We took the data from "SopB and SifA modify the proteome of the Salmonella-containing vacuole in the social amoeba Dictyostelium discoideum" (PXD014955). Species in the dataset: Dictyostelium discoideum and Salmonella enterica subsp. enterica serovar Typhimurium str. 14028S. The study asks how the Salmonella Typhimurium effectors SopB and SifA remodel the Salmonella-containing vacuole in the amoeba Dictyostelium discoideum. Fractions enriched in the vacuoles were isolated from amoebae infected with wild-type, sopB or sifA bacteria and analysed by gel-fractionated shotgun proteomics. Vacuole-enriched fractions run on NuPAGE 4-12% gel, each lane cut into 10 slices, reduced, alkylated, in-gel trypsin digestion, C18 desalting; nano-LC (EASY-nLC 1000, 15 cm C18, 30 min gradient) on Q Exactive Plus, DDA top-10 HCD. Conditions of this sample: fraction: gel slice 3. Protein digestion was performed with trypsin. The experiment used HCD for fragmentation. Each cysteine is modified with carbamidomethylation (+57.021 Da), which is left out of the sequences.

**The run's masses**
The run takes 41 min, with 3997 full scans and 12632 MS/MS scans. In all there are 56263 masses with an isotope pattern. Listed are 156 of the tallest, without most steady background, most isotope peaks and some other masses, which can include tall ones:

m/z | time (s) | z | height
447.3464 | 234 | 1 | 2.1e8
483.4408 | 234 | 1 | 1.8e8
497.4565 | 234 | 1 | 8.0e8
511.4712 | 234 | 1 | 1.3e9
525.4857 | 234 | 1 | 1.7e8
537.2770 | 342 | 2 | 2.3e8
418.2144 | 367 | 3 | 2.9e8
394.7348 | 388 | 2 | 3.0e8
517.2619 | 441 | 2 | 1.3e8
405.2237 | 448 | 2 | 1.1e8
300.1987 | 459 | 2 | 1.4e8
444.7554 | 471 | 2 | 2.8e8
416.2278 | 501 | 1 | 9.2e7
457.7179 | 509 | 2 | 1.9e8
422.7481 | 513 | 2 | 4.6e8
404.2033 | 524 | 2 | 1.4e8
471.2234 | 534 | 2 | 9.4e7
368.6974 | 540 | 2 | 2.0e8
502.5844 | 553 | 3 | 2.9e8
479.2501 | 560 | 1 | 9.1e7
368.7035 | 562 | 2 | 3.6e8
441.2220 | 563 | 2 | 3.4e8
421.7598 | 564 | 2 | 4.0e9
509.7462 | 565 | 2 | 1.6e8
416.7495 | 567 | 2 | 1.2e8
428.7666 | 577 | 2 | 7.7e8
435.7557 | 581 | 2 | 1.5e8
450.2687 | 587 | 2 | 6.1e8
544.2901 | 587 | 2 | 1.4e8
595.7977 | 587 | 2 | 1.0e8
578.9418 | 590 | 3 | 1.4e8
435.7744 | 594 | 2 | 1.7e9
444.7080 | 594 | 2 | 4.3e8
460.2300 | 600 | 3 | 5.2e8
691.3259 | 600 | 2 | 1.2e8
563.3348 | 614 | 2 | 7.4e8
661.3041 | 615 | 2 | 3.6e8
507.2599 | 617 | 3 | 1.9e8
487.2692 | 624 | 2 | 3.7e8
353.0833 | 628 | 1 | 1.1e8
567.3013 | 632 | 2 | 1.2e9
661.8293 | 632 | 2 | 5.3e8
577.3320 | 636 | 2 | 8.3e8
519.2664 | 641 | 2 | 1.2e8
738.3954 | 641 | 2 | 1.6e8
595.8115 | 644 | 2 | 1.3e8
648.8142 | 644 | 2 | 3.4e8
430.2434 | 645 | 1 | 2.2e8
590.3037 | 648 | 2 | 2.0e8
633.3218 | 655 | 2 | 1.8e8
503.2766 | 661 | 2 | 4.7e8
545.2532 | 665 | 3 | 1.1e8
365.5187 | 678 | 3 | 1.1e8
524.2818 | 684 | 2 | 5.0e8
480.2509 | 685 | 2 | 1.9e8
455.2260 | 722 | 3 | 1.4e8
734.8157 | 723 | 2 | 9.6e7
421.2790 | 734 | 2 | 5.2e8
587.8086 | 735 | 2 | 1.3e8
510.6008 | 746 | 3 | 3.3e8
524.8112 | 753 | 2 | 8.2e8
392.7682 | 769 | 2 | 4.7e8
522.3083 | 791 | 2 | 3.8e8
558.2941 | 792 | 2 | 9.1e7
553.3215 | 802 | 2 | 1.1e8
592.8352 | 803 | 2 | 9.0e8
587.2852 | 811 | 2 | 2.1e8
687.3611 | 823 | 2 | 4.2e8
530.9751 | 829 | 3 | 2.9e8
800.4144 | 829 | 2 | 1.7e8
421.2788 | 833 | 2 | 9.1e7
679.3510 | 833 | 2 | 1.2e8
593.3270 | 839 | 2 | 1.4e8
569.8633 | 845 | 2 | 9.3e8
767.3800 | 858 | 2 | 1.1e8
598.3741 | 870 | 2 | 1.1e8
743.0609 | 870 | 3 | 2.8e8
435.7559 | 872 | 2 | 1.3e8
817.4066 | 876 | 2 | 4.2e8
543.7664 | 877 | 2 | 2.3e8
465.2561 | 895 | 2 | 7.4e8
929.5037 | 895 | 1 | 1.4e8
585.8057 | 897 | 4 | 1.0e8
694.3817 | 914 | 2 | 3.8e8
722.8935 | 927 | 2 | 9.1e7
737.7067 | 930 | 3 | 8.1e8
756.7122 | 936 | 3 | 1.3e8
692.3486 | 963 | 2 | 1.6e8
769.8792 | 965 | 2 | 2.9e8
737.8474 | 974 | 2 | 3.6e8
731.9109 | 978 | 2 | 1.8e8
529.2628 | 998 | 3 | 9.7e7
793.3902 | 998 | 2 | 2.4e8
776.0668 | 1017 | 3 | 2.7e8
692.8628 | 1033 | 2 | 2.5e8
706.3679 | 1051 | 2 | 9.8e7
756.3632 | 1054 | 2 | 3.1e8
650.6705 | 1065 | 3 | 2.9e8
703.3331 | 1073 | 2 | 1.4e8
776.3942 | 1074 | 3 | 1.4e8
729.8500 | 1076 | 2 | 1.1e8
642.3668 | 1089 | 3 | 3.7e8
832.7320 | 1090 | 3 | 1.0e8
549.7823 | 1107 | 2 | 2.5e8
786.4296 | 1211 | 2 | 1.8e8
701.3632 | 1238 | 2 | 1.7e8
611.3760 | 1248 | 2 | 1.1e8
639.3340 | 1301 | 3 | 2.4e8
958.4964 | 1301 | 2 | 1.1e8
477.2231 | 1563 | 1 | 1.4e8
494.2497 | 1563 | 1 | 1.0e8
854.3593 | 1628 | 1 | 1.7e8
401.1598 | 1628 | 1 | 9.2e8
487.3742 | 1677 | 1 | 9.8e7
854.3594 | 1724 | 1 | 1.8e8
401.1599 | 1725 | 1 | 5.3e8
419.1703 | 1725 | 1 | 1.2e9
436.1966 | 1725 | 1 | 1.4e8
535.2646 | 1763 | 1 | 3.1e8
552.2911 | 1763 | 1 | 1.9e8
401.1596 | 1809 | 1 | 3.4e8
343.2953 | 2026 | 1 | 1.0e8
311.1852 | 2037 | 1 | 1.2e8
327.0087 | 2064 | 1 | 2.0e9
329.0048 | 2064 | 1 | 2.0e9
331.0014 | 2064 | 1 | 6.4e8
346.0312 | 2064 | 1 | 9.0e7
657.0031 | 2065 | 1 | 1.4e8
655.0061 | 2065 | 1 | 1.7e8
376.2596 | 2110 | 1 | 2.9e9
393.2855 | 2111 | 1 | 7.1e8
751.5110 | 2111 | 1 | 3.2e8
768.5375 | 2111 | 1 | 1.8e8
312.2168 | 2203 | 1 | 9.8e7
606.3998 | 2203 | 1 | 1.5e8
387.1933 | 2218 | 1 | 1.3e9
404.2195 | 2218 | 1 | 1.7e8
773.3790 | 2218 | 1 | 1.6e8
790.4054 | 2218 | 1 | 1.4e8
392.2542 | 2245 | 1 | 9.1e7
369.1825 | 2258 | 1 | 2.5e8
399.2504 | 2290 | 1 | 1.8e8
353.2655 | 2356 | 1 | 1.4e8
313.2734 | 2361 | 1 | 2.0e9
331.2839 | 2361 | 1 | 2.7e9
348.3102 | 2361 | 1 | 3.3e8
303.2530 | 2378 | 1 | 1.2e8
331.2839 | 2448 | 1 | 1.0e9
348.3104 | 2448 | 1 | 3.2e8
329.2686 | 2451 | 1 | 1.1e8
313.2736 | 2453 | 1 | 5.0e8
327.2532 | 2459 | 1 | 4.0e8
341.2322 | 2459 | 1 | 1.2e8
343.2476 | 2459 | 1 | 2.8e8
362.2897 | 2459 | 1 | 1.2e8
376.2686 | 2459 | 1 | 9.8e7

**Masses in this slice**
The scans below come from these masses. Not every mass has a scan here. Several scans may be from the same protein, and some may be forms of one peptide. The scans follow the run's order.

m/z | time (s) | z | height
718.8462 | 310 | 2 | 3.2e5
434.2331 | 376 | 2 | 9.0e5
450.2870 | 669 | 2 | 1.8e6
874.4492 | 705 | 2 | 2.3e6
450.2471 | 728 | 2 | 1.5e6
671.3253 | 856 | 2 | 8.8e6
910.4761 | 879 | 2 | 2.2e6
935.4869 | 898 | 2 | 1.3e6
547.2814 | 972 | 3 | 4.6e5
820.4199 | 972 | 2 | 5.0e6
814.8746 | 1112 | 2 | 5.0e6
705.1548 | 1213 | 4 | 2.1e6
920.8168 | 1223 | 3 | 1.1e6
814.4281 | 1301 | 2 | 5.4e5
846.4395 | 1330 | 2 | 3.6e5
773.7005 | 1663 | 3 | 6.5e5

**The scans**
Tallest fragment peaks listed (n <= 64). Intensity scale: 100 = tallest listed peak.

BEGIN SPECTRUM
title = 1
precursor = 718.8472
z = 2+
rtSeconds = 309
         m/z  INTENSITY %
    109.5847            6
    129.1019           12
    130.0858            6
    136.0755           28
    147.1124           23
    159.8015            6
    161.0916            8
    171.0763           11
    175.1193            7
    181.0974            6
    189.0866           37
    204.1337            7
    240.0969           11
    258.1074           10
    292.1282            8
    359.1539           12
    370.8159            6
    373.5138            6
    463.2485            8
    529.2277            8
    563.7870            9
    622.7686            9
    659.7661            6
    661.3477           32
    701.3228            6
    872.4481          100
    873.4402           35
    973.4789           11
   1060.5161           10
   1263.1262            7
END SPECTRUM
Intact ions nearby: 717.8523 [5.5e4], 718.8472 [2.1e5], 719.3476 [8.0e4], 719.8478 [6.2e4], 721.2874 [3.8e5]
Possible identities:
1. STSTSTPNPTNTTK	0.99
Identified fragments:
129.1019  y_1-H2O
130.0858  y_1-NH3
147.1124  y_1
161.0916  a_2
171.0763  b_2-H2O
189.0866  b_2
258.1074  b_3-H2O
359.1539  b_4-H2O
463.2485  y_4
661.3477  y_6
872.4481  y_8
973.4789  y_9
1060.5161  y_10

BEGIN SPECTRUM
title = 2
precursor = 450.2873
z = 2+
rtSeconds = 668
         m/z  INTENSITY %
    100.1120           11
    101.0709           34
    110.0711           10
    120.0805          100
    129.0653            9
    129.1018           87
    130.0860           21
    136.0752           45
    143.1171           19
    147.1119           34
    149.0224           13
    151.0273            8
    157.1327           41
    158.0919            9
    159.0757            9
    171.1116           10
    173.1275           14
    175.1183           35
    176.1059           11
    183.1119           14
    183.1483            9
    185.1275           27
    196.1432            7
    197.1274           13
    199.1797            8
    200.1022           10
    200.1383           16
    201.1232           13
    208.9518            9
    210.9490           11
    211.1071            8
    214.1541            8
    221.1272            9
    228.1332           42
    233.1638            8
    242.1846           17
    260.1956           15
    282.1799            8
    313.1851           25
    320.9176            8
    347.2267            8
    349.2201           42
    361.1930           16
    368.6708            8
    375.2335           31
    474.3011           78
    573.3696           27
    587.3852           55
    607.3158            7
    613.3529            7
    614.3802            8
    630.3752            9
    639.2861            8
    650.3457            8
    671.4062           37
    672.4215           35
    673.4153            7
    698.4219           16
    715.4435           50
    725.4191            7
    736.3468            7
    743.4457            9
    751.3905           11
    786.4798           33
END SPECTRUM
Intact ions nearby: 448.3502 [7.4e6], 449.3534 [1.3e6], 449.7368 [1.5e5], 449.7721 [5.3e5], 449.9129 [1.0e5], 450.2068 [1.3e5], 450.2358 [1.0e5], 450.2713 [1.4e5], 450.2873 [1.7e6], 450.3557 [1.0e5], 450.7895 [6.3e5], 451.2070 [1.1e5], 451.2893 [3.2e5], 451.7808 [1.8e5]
Possible identities:
1. LAQIVSLR	0.99
Identified fragments:
101.0709  immonium Q
157.1327  a_2
158.0919  y_1-NH3
175.1183  y_1
185.1275  b_2
313.1851  b_3
349.2201  y_6-H2O++
375.2335  y_3
474.3011  y_4
587.3852  y_5
698.4219  y_6-NH3
715.4435  y_6
786.4798  y_7

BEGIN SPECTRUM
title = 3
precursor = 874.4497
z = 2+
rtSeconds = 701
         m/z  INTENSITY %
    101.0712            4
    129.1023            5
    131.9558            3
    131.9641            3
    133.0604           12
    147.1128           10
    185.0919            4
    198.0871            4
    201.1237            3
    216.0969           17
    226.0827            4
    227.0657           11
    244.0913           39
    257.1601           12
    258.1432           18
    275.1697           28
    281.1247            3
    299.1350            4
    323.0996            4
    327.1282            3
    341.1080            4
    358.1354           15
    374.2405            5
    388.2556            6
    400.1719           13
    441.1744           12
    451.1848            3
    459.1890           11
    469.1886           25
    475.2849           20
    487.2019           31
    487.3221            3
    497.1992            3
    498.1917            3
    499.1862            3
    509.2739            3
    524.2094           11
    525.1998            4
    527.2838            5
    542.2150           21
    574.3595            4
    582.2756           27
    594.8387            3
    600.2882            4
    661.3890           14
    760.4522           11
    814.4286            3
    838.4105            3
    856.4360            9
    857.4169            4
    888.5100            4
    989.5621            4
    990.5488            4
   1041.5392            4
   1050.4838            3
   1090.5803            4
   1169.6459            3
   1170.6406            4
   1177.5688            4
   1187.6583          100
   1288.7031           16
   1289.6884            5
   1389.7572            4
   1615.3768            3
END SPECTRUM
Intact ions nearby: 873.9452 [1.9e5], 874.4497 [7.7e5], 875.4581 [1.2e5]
Possible identities:
1. DQNTTPTTQVSSLNIK with an M+1 precursor	0.99
Identified fragments:
101.0712  immonium Q
129.1023  y_1-H2O
147.1128  y_1
201.1237  int SL
216.0969  a_2
226.0827  b_2-H2O
227.0657  b_2-NH3
244.0913  b_2
341.1080  b_3-NH3
358.1354  b_3
374.2405  y_3
441.1744  b_4-H2O
459.1890  b_4
487.3221  y_4
527.2838  int PTTQV
542.2150  b_5-H2O
574.3595  y_5
661.3890  y_6
760.4522  y_7
888.5100  y_8
989.5621  y_9
1169.6459  y_11-H2O
1170.6406  y_11-NH3
1187.6583  y_11
1288.7031  y_12
1389.7572  y_13

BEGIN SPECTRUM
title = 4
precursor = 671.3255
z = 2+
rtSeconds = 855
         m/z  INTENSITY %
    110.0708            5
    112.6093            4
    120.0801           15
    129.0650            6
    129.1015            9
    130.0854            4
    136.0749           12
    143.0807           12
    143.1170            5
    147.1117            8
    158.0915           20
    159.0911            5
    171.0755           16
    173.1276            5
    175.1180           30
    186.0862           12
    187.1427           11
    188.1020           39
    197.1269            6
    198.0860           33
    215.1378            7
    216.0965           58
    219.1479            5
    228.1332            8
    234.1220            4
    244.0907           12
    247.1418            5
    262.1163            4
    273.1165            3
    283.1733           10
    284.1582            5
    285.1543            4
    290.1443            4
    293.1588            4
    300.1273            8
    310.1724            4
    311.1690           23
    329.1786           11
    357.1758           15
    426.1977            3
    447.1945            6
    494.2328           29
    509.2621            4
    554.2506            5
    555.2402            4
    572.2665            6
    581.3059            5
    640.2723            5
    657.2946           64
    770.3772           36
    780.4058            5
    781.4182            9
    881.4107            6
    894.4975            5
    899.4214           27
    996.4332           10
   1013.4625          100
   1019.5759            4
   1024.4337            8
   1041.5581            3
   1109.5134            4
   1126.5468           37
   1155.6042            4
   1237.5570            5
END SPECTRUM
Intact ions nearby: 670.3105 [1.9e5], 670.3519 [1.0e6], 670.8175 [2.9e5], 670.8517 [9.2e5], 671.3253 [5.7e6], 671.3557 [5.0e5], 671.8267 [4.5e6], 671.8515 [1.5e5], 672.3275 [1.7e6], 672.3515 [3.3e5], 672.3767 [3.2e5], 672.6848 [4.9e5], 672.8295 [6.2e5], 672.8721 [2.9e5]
Possible identities:
1. NTINEIYGFDR	0.99
Identified fragments:
120.0801  immonium F
136.0749  immonium Y
158.0915  y_1-NH3
175.1180  y_1
187.1427  int TI-CO
188.1020  a_2
197.1269  int TI-H2O
198.0860  b_2-H2O
215.1378  int TI
216.0965  b_2
228.1332  int IN
244.0907  int NE
273.1165  y_2-NH3
290.1443  y_2
311.1690  b_3-H2O
329.1786  b_3
357.1758  int INE
426.1977  b_4-NH3
494.2328  y_4
554.2506  b_5-H2O
555.2402  b_5-NH3
572.2665  b_5
640.2723  y_5-NH3
657.2946  y_5
770.3772  y_6
881.4107  y_7-H2O
899.4214  y_7
996.4332  y_8-NH3
1013.4625  y_8
1109.5134  y_9-NH3
1126.5468  y_9

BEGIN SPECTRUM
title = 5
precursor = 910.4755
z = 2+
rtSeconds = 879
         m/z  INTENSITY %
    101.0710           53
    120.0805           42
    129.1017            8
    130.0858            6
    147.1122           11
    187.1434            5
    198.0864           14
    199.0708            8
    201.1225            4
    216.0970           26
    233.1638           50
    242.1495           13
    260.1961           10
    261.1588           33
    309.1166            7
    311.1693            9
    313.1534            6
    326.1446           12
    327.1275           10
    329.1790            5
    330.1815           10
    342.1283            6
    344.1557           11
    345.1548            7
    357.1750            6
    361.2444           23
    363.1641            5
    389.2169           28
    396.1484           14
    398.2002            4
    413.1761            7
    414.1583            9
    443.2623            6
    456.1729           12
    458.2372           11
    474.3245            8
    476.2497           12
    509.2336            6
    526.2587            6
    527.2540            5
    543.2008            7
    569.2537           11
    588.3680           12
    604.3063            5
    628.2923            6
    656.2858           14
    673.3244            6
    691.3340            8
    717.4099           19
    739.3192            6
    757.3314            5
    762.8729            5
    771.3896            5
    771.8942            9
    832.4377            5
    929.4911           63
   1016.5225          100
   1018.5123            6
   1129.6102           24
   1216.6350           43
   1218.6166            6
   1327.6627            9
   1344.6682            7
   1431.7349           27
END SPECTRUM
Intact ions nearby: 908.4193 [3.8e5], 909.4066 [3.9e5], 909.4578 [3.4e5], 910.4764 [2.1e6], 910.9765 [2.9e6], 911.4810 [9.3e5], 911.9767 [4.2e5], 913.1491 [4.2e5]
Possible identities:
1. FLQSQSISPDENITLK	0.99
Identified fragments:
101.0710  immonium Q
120.0805  immonium F
129.1017  y_1-H2O
130.0858  y_1-NH3
147.1122  y_1
198.0864  int QS-H2O
201.1225  int SI
216.0970  int QS
233.1638  a_2
242.1495  int LQ
260.1961  y_2
261.1588  b_2
311.1693  int LQS-H2O
326.1446  int QSQ-H2O
329.1790  int LQS
342.1283  int PDE
344.1557  int QSQ
357.1750  int ENI
361.2444  y_3
389.2169  b_3
456.1729  int PDEN
458.2372  b_4-H2O
474.3245  y_4
476.2497  b_4
569.2537  int PDENI
588.3680  y_5
604.3063  b_5
673.3244  b_6-H2O
691.3340  b_6
717.4099  y_6
771.3896  y_14-H2O++
771.8942  y_14-H2O++ iso1
832.4377  y_7
929.4911  y_8
1016.5225  y_9
1129.6102  y_10
1216.6350  y_11
1327.6627  y_12-NH3
1431.7349  y_13

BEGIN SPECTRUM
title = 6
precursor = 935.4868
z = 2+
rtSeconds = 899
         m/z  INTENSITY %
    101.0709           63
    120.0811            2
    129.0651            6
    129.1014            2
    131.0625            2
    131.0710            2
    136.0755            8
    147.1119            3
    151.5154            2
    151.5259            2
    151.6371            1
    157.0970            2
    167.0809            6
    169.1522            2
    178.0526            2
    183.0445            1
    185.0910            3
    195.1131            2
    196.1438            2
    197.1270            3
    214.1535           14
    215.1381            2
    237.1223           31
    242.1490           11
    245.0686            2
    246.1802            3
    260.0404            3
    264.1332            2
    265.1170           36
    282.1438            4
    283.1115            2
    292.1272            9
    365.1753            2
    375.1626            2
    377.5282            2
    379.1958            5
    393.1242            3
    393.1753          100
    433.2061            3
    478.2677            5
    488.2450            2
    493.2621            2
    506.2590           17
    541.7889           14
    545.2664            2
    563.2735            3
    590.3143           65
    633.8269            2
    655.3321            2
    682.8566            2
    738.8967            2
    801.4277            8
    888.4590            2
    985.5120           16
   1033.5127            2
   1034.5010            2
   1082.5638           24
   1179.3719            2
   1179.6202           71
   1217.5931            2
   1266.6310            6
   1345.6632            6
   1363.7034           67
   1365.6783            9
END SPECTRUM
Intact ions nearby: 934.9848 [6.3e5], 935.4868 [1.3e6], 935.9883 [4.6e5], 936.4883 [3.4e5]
Possible identities:
1. TYQIPSPPPSPSIEEVK with an M+1 precursor	0.99
Identified fragments:
101.0709  immonium Q
129.1014  y_1-H2O
136.0755  immonium Y
147.1119  y_1
157.0970  int PS-CO
167.0809  int PS-H2O
185.0910  int PS
195.1131  int PP
214.1535  int QI-CO
237.1223  a_2
242.1490  int QI
246.1802  y_2
264.1332  int YQ-CO
265.1170  b_2
282.1438  int PSP
292.1272  int YQ
375.1626  b_3-H2O
379.1958  int PSPP
393.1753  b_3
488.2450  b_4-H2O
493.2621  y_9++
506.2590  b_4
541.7889  y_10++
590.3143  y_11++
633.8269  y_12++
738.8967  y_14++
801.4277  y_7
888.4590  y_8
985.5120  y_9
1082.5638  y_10
1179.6202  y_11
1363.7034  y_13

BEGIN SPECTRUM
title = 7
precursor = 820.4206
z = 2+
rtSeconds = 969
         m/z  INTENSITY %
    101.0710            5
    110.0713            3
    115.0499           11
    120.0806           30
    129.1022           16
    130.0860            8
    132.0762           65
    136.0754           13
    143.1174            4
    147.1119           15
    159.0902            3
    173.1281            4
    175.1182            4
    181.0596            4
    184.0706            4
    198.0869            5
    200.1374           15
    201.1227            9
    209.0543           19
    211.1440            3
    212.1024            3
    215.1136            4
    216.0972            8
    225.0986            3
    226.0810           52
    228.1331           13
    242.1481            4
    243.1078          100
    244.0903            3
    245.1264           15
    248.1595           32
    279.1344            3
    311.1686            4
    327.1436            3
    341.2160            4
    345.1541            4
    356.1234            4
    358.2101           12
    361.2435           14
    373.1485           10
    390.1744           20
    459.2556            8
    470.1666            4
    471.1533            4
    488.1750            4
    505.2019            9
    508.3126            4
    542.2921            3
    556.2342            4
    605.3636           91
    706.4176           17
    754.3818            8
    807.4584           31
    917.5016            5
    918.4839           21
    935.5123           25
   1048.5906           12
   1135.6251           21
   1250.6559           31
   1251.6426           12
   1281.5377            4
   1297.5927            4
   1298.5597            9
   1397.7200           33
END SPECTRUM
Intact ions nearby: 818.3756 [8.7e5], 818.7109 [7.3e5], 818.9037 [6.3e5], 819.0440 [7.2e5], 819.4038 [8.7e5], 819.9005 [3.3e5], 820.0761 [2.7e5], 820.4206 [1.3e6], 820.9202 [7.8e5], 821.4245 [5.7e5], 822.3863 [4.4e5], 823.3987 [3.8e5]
Possible identities:
1. NQFDSLQTTPFITK	0.99
Identified fragments:
101.0710  immonium Q
120.0806  immonium F
129.1022  y_1-H2O
130.0860  y_1-NH3
147.1119  y_1
173.1281  int SL-CO
201.1227  int SL
215.1136  a_2
225.0986  b_2-H2O
226.0810  b_2-NH3
242.1481  int LQ
243.1078  b_2
245.1264  int PF
248.1595  y_2
358.2101  int PFI
361.2435  y_3
373.1485  b_3-NH3
390.1744  b_3
459.2556  y_8-H2O++
488.1750  b_4-NH3
505.2019  b_4
508.3126  y_4
605.3636  y_5
706.4176  y_6
754.3818  y_13-H2O++
807.4584  y_7
917.5016  y_8-H2O
918.4839  y_8-NH3
935.5123  y_8
1048.5906  y_9
1135.6251  y_10
1250.6559  y_11
1397.7200  y_12

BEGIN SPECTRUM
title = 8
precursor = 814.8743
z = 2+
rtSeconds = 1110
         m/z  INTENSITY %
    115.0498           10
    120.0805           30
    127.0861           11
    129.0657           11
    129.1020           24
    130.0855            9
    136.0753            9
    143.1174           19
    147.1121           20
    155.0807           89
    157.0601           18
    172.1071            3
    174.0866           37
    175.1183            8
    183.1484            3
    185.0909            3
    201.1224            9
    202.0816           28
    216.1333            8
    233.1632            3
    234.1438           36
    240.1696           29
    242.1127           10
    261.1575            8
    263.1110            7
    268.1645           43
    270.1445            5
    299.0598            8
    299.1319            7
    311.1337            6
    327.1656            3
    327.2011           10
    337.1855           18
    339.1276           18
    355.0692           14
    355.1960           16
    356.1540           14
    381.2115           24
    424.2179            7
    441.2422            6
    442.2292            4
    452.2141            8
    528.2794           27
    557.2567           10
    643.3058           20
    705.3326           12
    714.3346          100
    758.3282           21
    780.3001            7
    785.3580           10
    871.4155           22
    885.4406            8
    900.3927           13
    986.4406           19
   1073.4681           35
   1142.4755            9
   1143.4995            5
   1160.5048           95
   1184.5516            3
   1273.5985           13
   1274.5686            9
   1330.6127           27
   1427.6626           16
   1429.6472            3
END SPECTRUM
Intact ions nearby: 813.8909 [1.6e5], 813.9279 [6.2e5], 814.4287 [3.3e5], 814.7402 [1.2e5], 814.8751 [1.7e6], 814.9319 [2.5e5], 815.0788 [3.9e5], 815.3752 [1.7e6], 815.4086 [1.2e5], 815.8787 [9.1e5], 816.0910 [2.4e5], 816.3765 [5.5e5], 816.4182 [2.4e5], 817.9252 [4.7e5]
Possible identities:
1. NSPGISSDLDDFFSK	0.99
Identified fragments:
120.0805  immonium F
127.0861  int PG-CO
129.1020  y_1-H2O
130.0855  y_1-NH3
147.1121  y_1
155.0807  int PG
174.0866  a_2
185.0909  int SP
201.1224  int IS
202.0816  b_2
216.1333  y_2-H2O
234.1438  y_2
242.1127  int SPG
268.1645  int PGI
299.1319  b_3
339.1276  b_4-NH3
355.1960  int SPGI
356.1540  b_4
381.2115  y_3
442.2292  int PGISS
452.2141  b_5-NH3
528.2794  y_4
557.2567  int PGISSD
643.3058  b_7
705.3326  y_13-H2O++
714.3346  y_13++
758.3282  b_8
871.4155  b_9
986.4406  b_10
1073.4681  y_9
1160.5048  y_10
1273.5985  y_11
1330.6127  y_12
1427.6626  y_13

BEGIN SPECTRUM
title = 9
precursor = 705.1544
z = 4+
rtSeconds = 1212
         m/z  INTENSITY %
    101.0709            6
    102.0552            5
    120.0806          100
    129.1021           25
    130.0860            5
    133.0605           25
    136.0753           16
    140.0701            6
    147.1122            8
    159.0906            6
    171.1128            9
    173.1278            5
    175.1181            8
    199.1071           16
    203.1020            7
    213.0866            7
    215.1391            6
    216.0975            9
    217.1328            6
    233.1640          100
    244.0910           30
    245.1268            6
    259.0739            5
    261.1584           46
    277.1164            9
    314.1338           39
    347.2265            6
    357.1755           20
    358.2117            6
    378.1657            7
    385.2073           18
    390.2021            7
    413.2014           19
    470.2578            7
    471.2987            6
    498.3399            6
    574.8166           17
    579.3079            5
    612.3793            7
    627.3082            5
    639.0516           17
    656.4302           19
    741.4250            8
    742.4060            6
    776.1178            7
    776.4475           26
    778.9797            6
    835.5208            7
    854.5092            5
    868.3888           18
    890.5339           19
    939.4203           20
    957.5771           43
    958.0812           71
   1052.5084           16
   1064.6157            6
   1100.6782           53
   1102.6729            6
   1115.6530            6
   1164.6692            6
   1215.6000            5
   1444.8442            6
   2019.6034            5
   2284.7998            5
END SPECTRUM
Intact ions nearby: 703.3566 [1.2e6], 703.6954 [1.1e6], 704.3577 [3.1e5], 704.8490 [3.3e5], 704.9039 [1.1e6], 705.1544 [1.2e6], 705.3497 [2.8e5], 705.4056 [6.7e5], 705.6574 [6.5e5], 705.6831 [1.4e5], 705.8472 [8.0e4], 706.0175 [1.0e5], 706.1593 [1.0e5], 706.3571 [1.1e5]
Possible identities:
1. LFETPTDVPFLLSQKPIPHPLVSLK with an M+1 precursor	0.99
Identified fragments:
101.0709  immonium Q
102.0552  immonium E
120.0806  immonium F
129.1021  y_1-H2O
130.0860  y_1-NH3
147.1122  y_1
171.1128  int TP-CO
199.1071  int TP
215.1391  y_4-NH3++
216.0975  int SQ
217.1328  int PF-CO
233.1640  a_2
245.1268  int PF
261.1584  b_2
277.1164  int FE
314.1338  int PTD
347.2265  y_3
358.2117  int PFL
378.1657  int FET
390.2021  b_3
413.2014  int PTDV
656.4302  y_6
776.1178  y_21+++
776.4475  y_21+++ iso1
778.9797  y_14++
835.5208  y_15++
890.5339  y_8
957.5771  y_17++
958.0812  y_17++ iso1
1064.6157  y_19++
1100.6782  y_10

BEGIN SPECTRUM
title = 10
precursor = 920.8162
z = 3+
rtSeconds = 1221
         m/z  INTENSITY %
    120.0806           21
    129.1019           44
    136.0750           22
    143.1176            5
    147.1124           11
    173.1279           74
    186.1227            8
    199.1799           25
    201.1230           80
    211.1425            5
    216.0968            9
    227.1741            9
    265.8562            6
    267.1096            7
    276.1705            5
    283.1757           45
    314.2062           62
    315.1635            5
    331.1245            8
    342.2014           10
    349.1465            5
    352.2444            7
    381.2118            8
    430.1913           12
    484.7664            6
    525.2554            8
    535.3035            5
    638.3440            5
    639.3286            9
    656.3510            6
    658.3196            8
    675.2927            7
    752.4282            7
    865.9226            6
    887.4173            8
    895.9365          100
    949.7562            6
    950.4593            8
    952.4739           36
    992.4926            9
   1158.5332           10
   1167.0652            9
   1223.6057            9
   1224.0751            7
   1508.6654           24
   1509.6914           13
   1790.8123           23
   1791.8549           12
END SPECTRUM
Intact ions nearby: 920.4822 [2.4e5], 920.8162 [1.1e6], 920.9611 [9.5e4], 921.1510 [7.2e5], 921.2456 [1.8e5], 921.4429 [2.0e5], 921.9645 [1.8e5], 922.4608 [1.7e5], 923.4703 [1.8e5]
Possible identities:
1. SILIDNTVIPGKPEQYSFVNYFSK with an M+1 precursor	0.90
Identified fragments:
120.0806  immonium F
129.1019  y_1-H2O
136.0750  immonium Y
147.1124  y_1
173.1279  a_2
186.1227  int GK
199.1799  int IL-CO
201.1230  b_2
211.1425  int IP
216.0968  int NT
227.1741  int IL
283.1757  int PGK
314.2062  b_3
315.1635  int NTV
331.1245  int DNT
342.2014  int LID
381.2118  y_3
430.1913  int DNTV
638.3440  b_6-H2O
639.3286  b_6-NH3
656.3510  b_6
658.3196  y_5
887.4173  y_7-NH3
895.9365  y_15++
952.4739  y_16++
1167.0652  y_20++
1223.6057  y_21++

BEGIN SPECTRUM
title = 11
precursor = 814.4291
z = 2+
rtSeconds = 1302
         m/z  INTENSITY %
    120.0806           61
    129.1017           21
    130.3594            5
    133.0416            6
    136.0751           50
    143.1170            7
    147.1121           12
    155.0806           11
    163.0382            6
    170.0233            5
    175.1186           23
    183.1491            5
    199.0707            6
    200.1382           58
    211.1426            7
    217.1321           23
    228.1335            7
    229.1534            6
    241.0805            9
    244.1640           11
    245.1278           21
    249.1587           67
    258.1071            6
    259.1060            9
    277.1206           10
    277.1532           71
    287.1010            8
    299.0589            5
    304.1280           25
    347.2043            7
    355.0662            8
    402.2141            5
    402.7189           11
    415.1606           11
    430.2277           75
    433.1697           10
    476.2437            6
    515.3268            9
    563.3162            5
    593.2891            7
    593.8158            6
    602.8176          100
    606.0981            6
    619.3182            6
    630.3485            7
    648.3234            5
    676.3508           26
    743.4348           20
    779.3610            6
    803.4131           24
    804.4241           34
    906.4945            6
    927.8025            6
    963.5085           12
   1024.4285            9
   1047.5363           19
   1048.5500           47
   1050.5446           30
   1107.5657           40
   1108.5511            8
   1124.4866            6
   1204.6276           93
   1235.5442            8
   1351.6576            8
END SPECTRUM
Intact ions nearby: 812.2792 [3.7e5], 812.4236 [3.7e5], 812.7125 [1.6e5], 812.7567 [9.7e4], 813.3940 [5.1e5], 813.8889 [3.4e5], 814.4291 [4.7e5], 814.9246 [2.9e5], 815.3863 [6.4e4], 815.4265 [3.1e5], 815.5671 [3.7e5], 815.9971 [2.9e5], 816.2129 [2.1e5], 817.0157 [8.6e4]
Possible identities:
1. YLFPGSGYIDNILR	0.99
Identified fragments:
120.0806  immonium F
136.0751  immonium Y
155.0806  int PG
175.1186  y_1
200.1382  int NI-CO
217.1321  int FP-CO
228.1335  int NI
245.1278  int FP
249.1587  a_2
277.1532  b_2
515.3268  y_4
593.8158  y_11-H2O++
602.8176  y_11++
630.3485  y_5
676.3508  y_12++
743.4348  y_6
906.4945  y_7
963.5085  y_8
1050.5446  y_9
1107.5657  y_10
1204.6276  y_11

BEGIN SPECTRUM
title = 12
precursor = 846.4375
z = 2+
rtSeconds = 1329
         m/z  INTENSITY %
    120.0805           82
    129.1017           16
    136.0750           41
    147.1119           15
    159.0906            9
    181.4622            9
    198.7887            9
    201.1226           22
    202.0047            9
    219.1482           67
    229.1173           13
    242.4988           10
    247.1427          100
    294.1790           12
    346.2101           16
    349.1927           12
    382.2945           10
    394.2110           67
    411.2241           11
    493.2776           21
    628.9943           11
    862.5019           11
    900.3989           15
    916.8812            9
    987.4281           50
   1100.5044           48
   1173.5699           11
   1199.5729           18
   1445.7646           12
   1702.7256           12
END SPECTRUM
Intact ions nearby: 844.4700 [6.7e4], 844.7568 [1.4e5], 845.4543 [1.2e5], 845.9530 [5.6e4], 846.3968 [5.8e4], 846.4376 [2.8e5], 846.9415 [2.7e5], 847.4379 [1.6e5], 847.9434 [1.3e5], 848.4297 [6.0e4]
Possible identities:
1. FVFVVLSENSEFFK	0.99
Identified fragments:
120.0805  immonium F
129.1017  y_1-H2O
147.1119  y_1
201.1226  int LS
219.1482  a_2
247.1427  b_2
294.1790  y_2
346.2101  int VFV
394.2110  b_3
493.2776  b_4
900.3989  y_7
987.4281  y_8
1100.5044  y_9
1199.5729  y_10

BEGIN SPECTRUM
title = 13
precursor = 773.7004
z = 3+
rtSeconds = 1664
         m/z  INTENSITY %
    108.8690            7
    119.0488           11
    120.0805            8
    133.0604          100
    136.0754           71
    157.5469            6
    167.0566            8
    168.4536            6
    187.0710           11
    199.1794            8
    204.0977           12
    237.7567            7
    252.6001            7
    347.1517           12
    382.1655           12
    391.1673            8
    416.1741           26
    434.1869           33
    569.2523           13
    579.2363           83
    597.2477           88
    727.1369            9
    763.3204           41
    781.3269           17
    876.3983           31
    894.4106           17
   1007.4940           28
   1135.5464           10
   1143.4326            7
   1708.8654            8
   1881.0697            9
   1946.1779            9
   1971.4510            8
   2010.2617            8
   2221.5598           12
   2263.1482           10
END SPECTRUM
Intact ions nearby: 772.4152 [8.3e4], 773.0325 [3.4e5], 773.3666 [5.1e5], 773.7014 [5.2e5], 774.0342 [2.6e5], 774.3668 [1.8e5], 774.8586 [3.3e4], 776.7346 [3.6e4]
Possible identities: none found

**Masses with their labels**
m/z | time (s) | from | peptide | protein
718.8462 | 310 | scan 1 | STSTSTPNPTNTTK | pks16
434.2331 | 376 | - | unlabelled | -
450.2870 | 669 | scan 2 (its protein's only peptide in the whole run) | LAQIVSLR | cog2 (rests on one peptide)
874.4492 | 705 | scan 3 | DQNTTPTTQVSSLNIK with an M+1 precursor | DUF4460 domain-containing protein (Q86K67)
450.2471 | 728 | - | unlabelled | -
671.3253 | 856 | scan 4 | NTINEIYGFDR | DUF4460 domain-containing protein (Q86K67)
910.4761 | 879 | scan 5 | FLQSQSISPDENITLK | DUF4460 domain-containing protein (Q86K67)
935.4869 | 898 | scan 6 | TYQIPSPPPSPSIEEVK with an M+1 precursor | DUF4460 domain-containing protein (Q86K67)
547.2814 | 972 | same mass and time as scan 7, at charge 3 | NQFDSLQTTPFITK | DUF4460 domain-containing protein (Q86K67)
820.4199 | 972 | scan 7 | NQFDSLQTTPFITK | DUF4460 domain-containing protein (Q86K67)
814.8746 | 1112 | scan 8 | NSPGISSDLDDFFSK | DUF4460 domain-containing protein (Q86K67)
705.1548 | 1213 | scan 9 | LFETPTDVPFLLSQKPIPHPLVSLK with an M+1 precursor | DUF4460 domain-containing protein (Q86K67)
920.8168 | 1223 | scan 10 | SILIDNTVIPGKPEQYSFVNYFSK with an M+1 precursor | DUF4460 domain-containing protein (Q86K67)
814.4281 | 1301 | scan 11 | YLFPGSGYIDNILR | pks16 (or a close relative)
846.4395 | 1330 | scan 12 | FVFVVLSENSEFFK | DUF4460 domain-containing protein (Q86K67)
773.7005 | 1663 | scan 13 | unlabelled | -

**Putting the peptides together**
- Scans 1 and 11: 2 peptides of Probable polyketide synthase 16 (pks16, Q869W9). These scans cover residues 974-987 and 2583-2596 of its 2603 residues. 1 of the peptides could also come from a close relative.
- Scans 3, 4, 5, 6, 7, 8, 9, 10 and 12: 9 peptides of DUF4460 domain-containing protein (DDB_G0277327, Q86K67). These scans cover residues 600-613, 624-648, 770-785, 793-807, 944-983, 1038-1051 and 1057-1084 of its 1117 residues.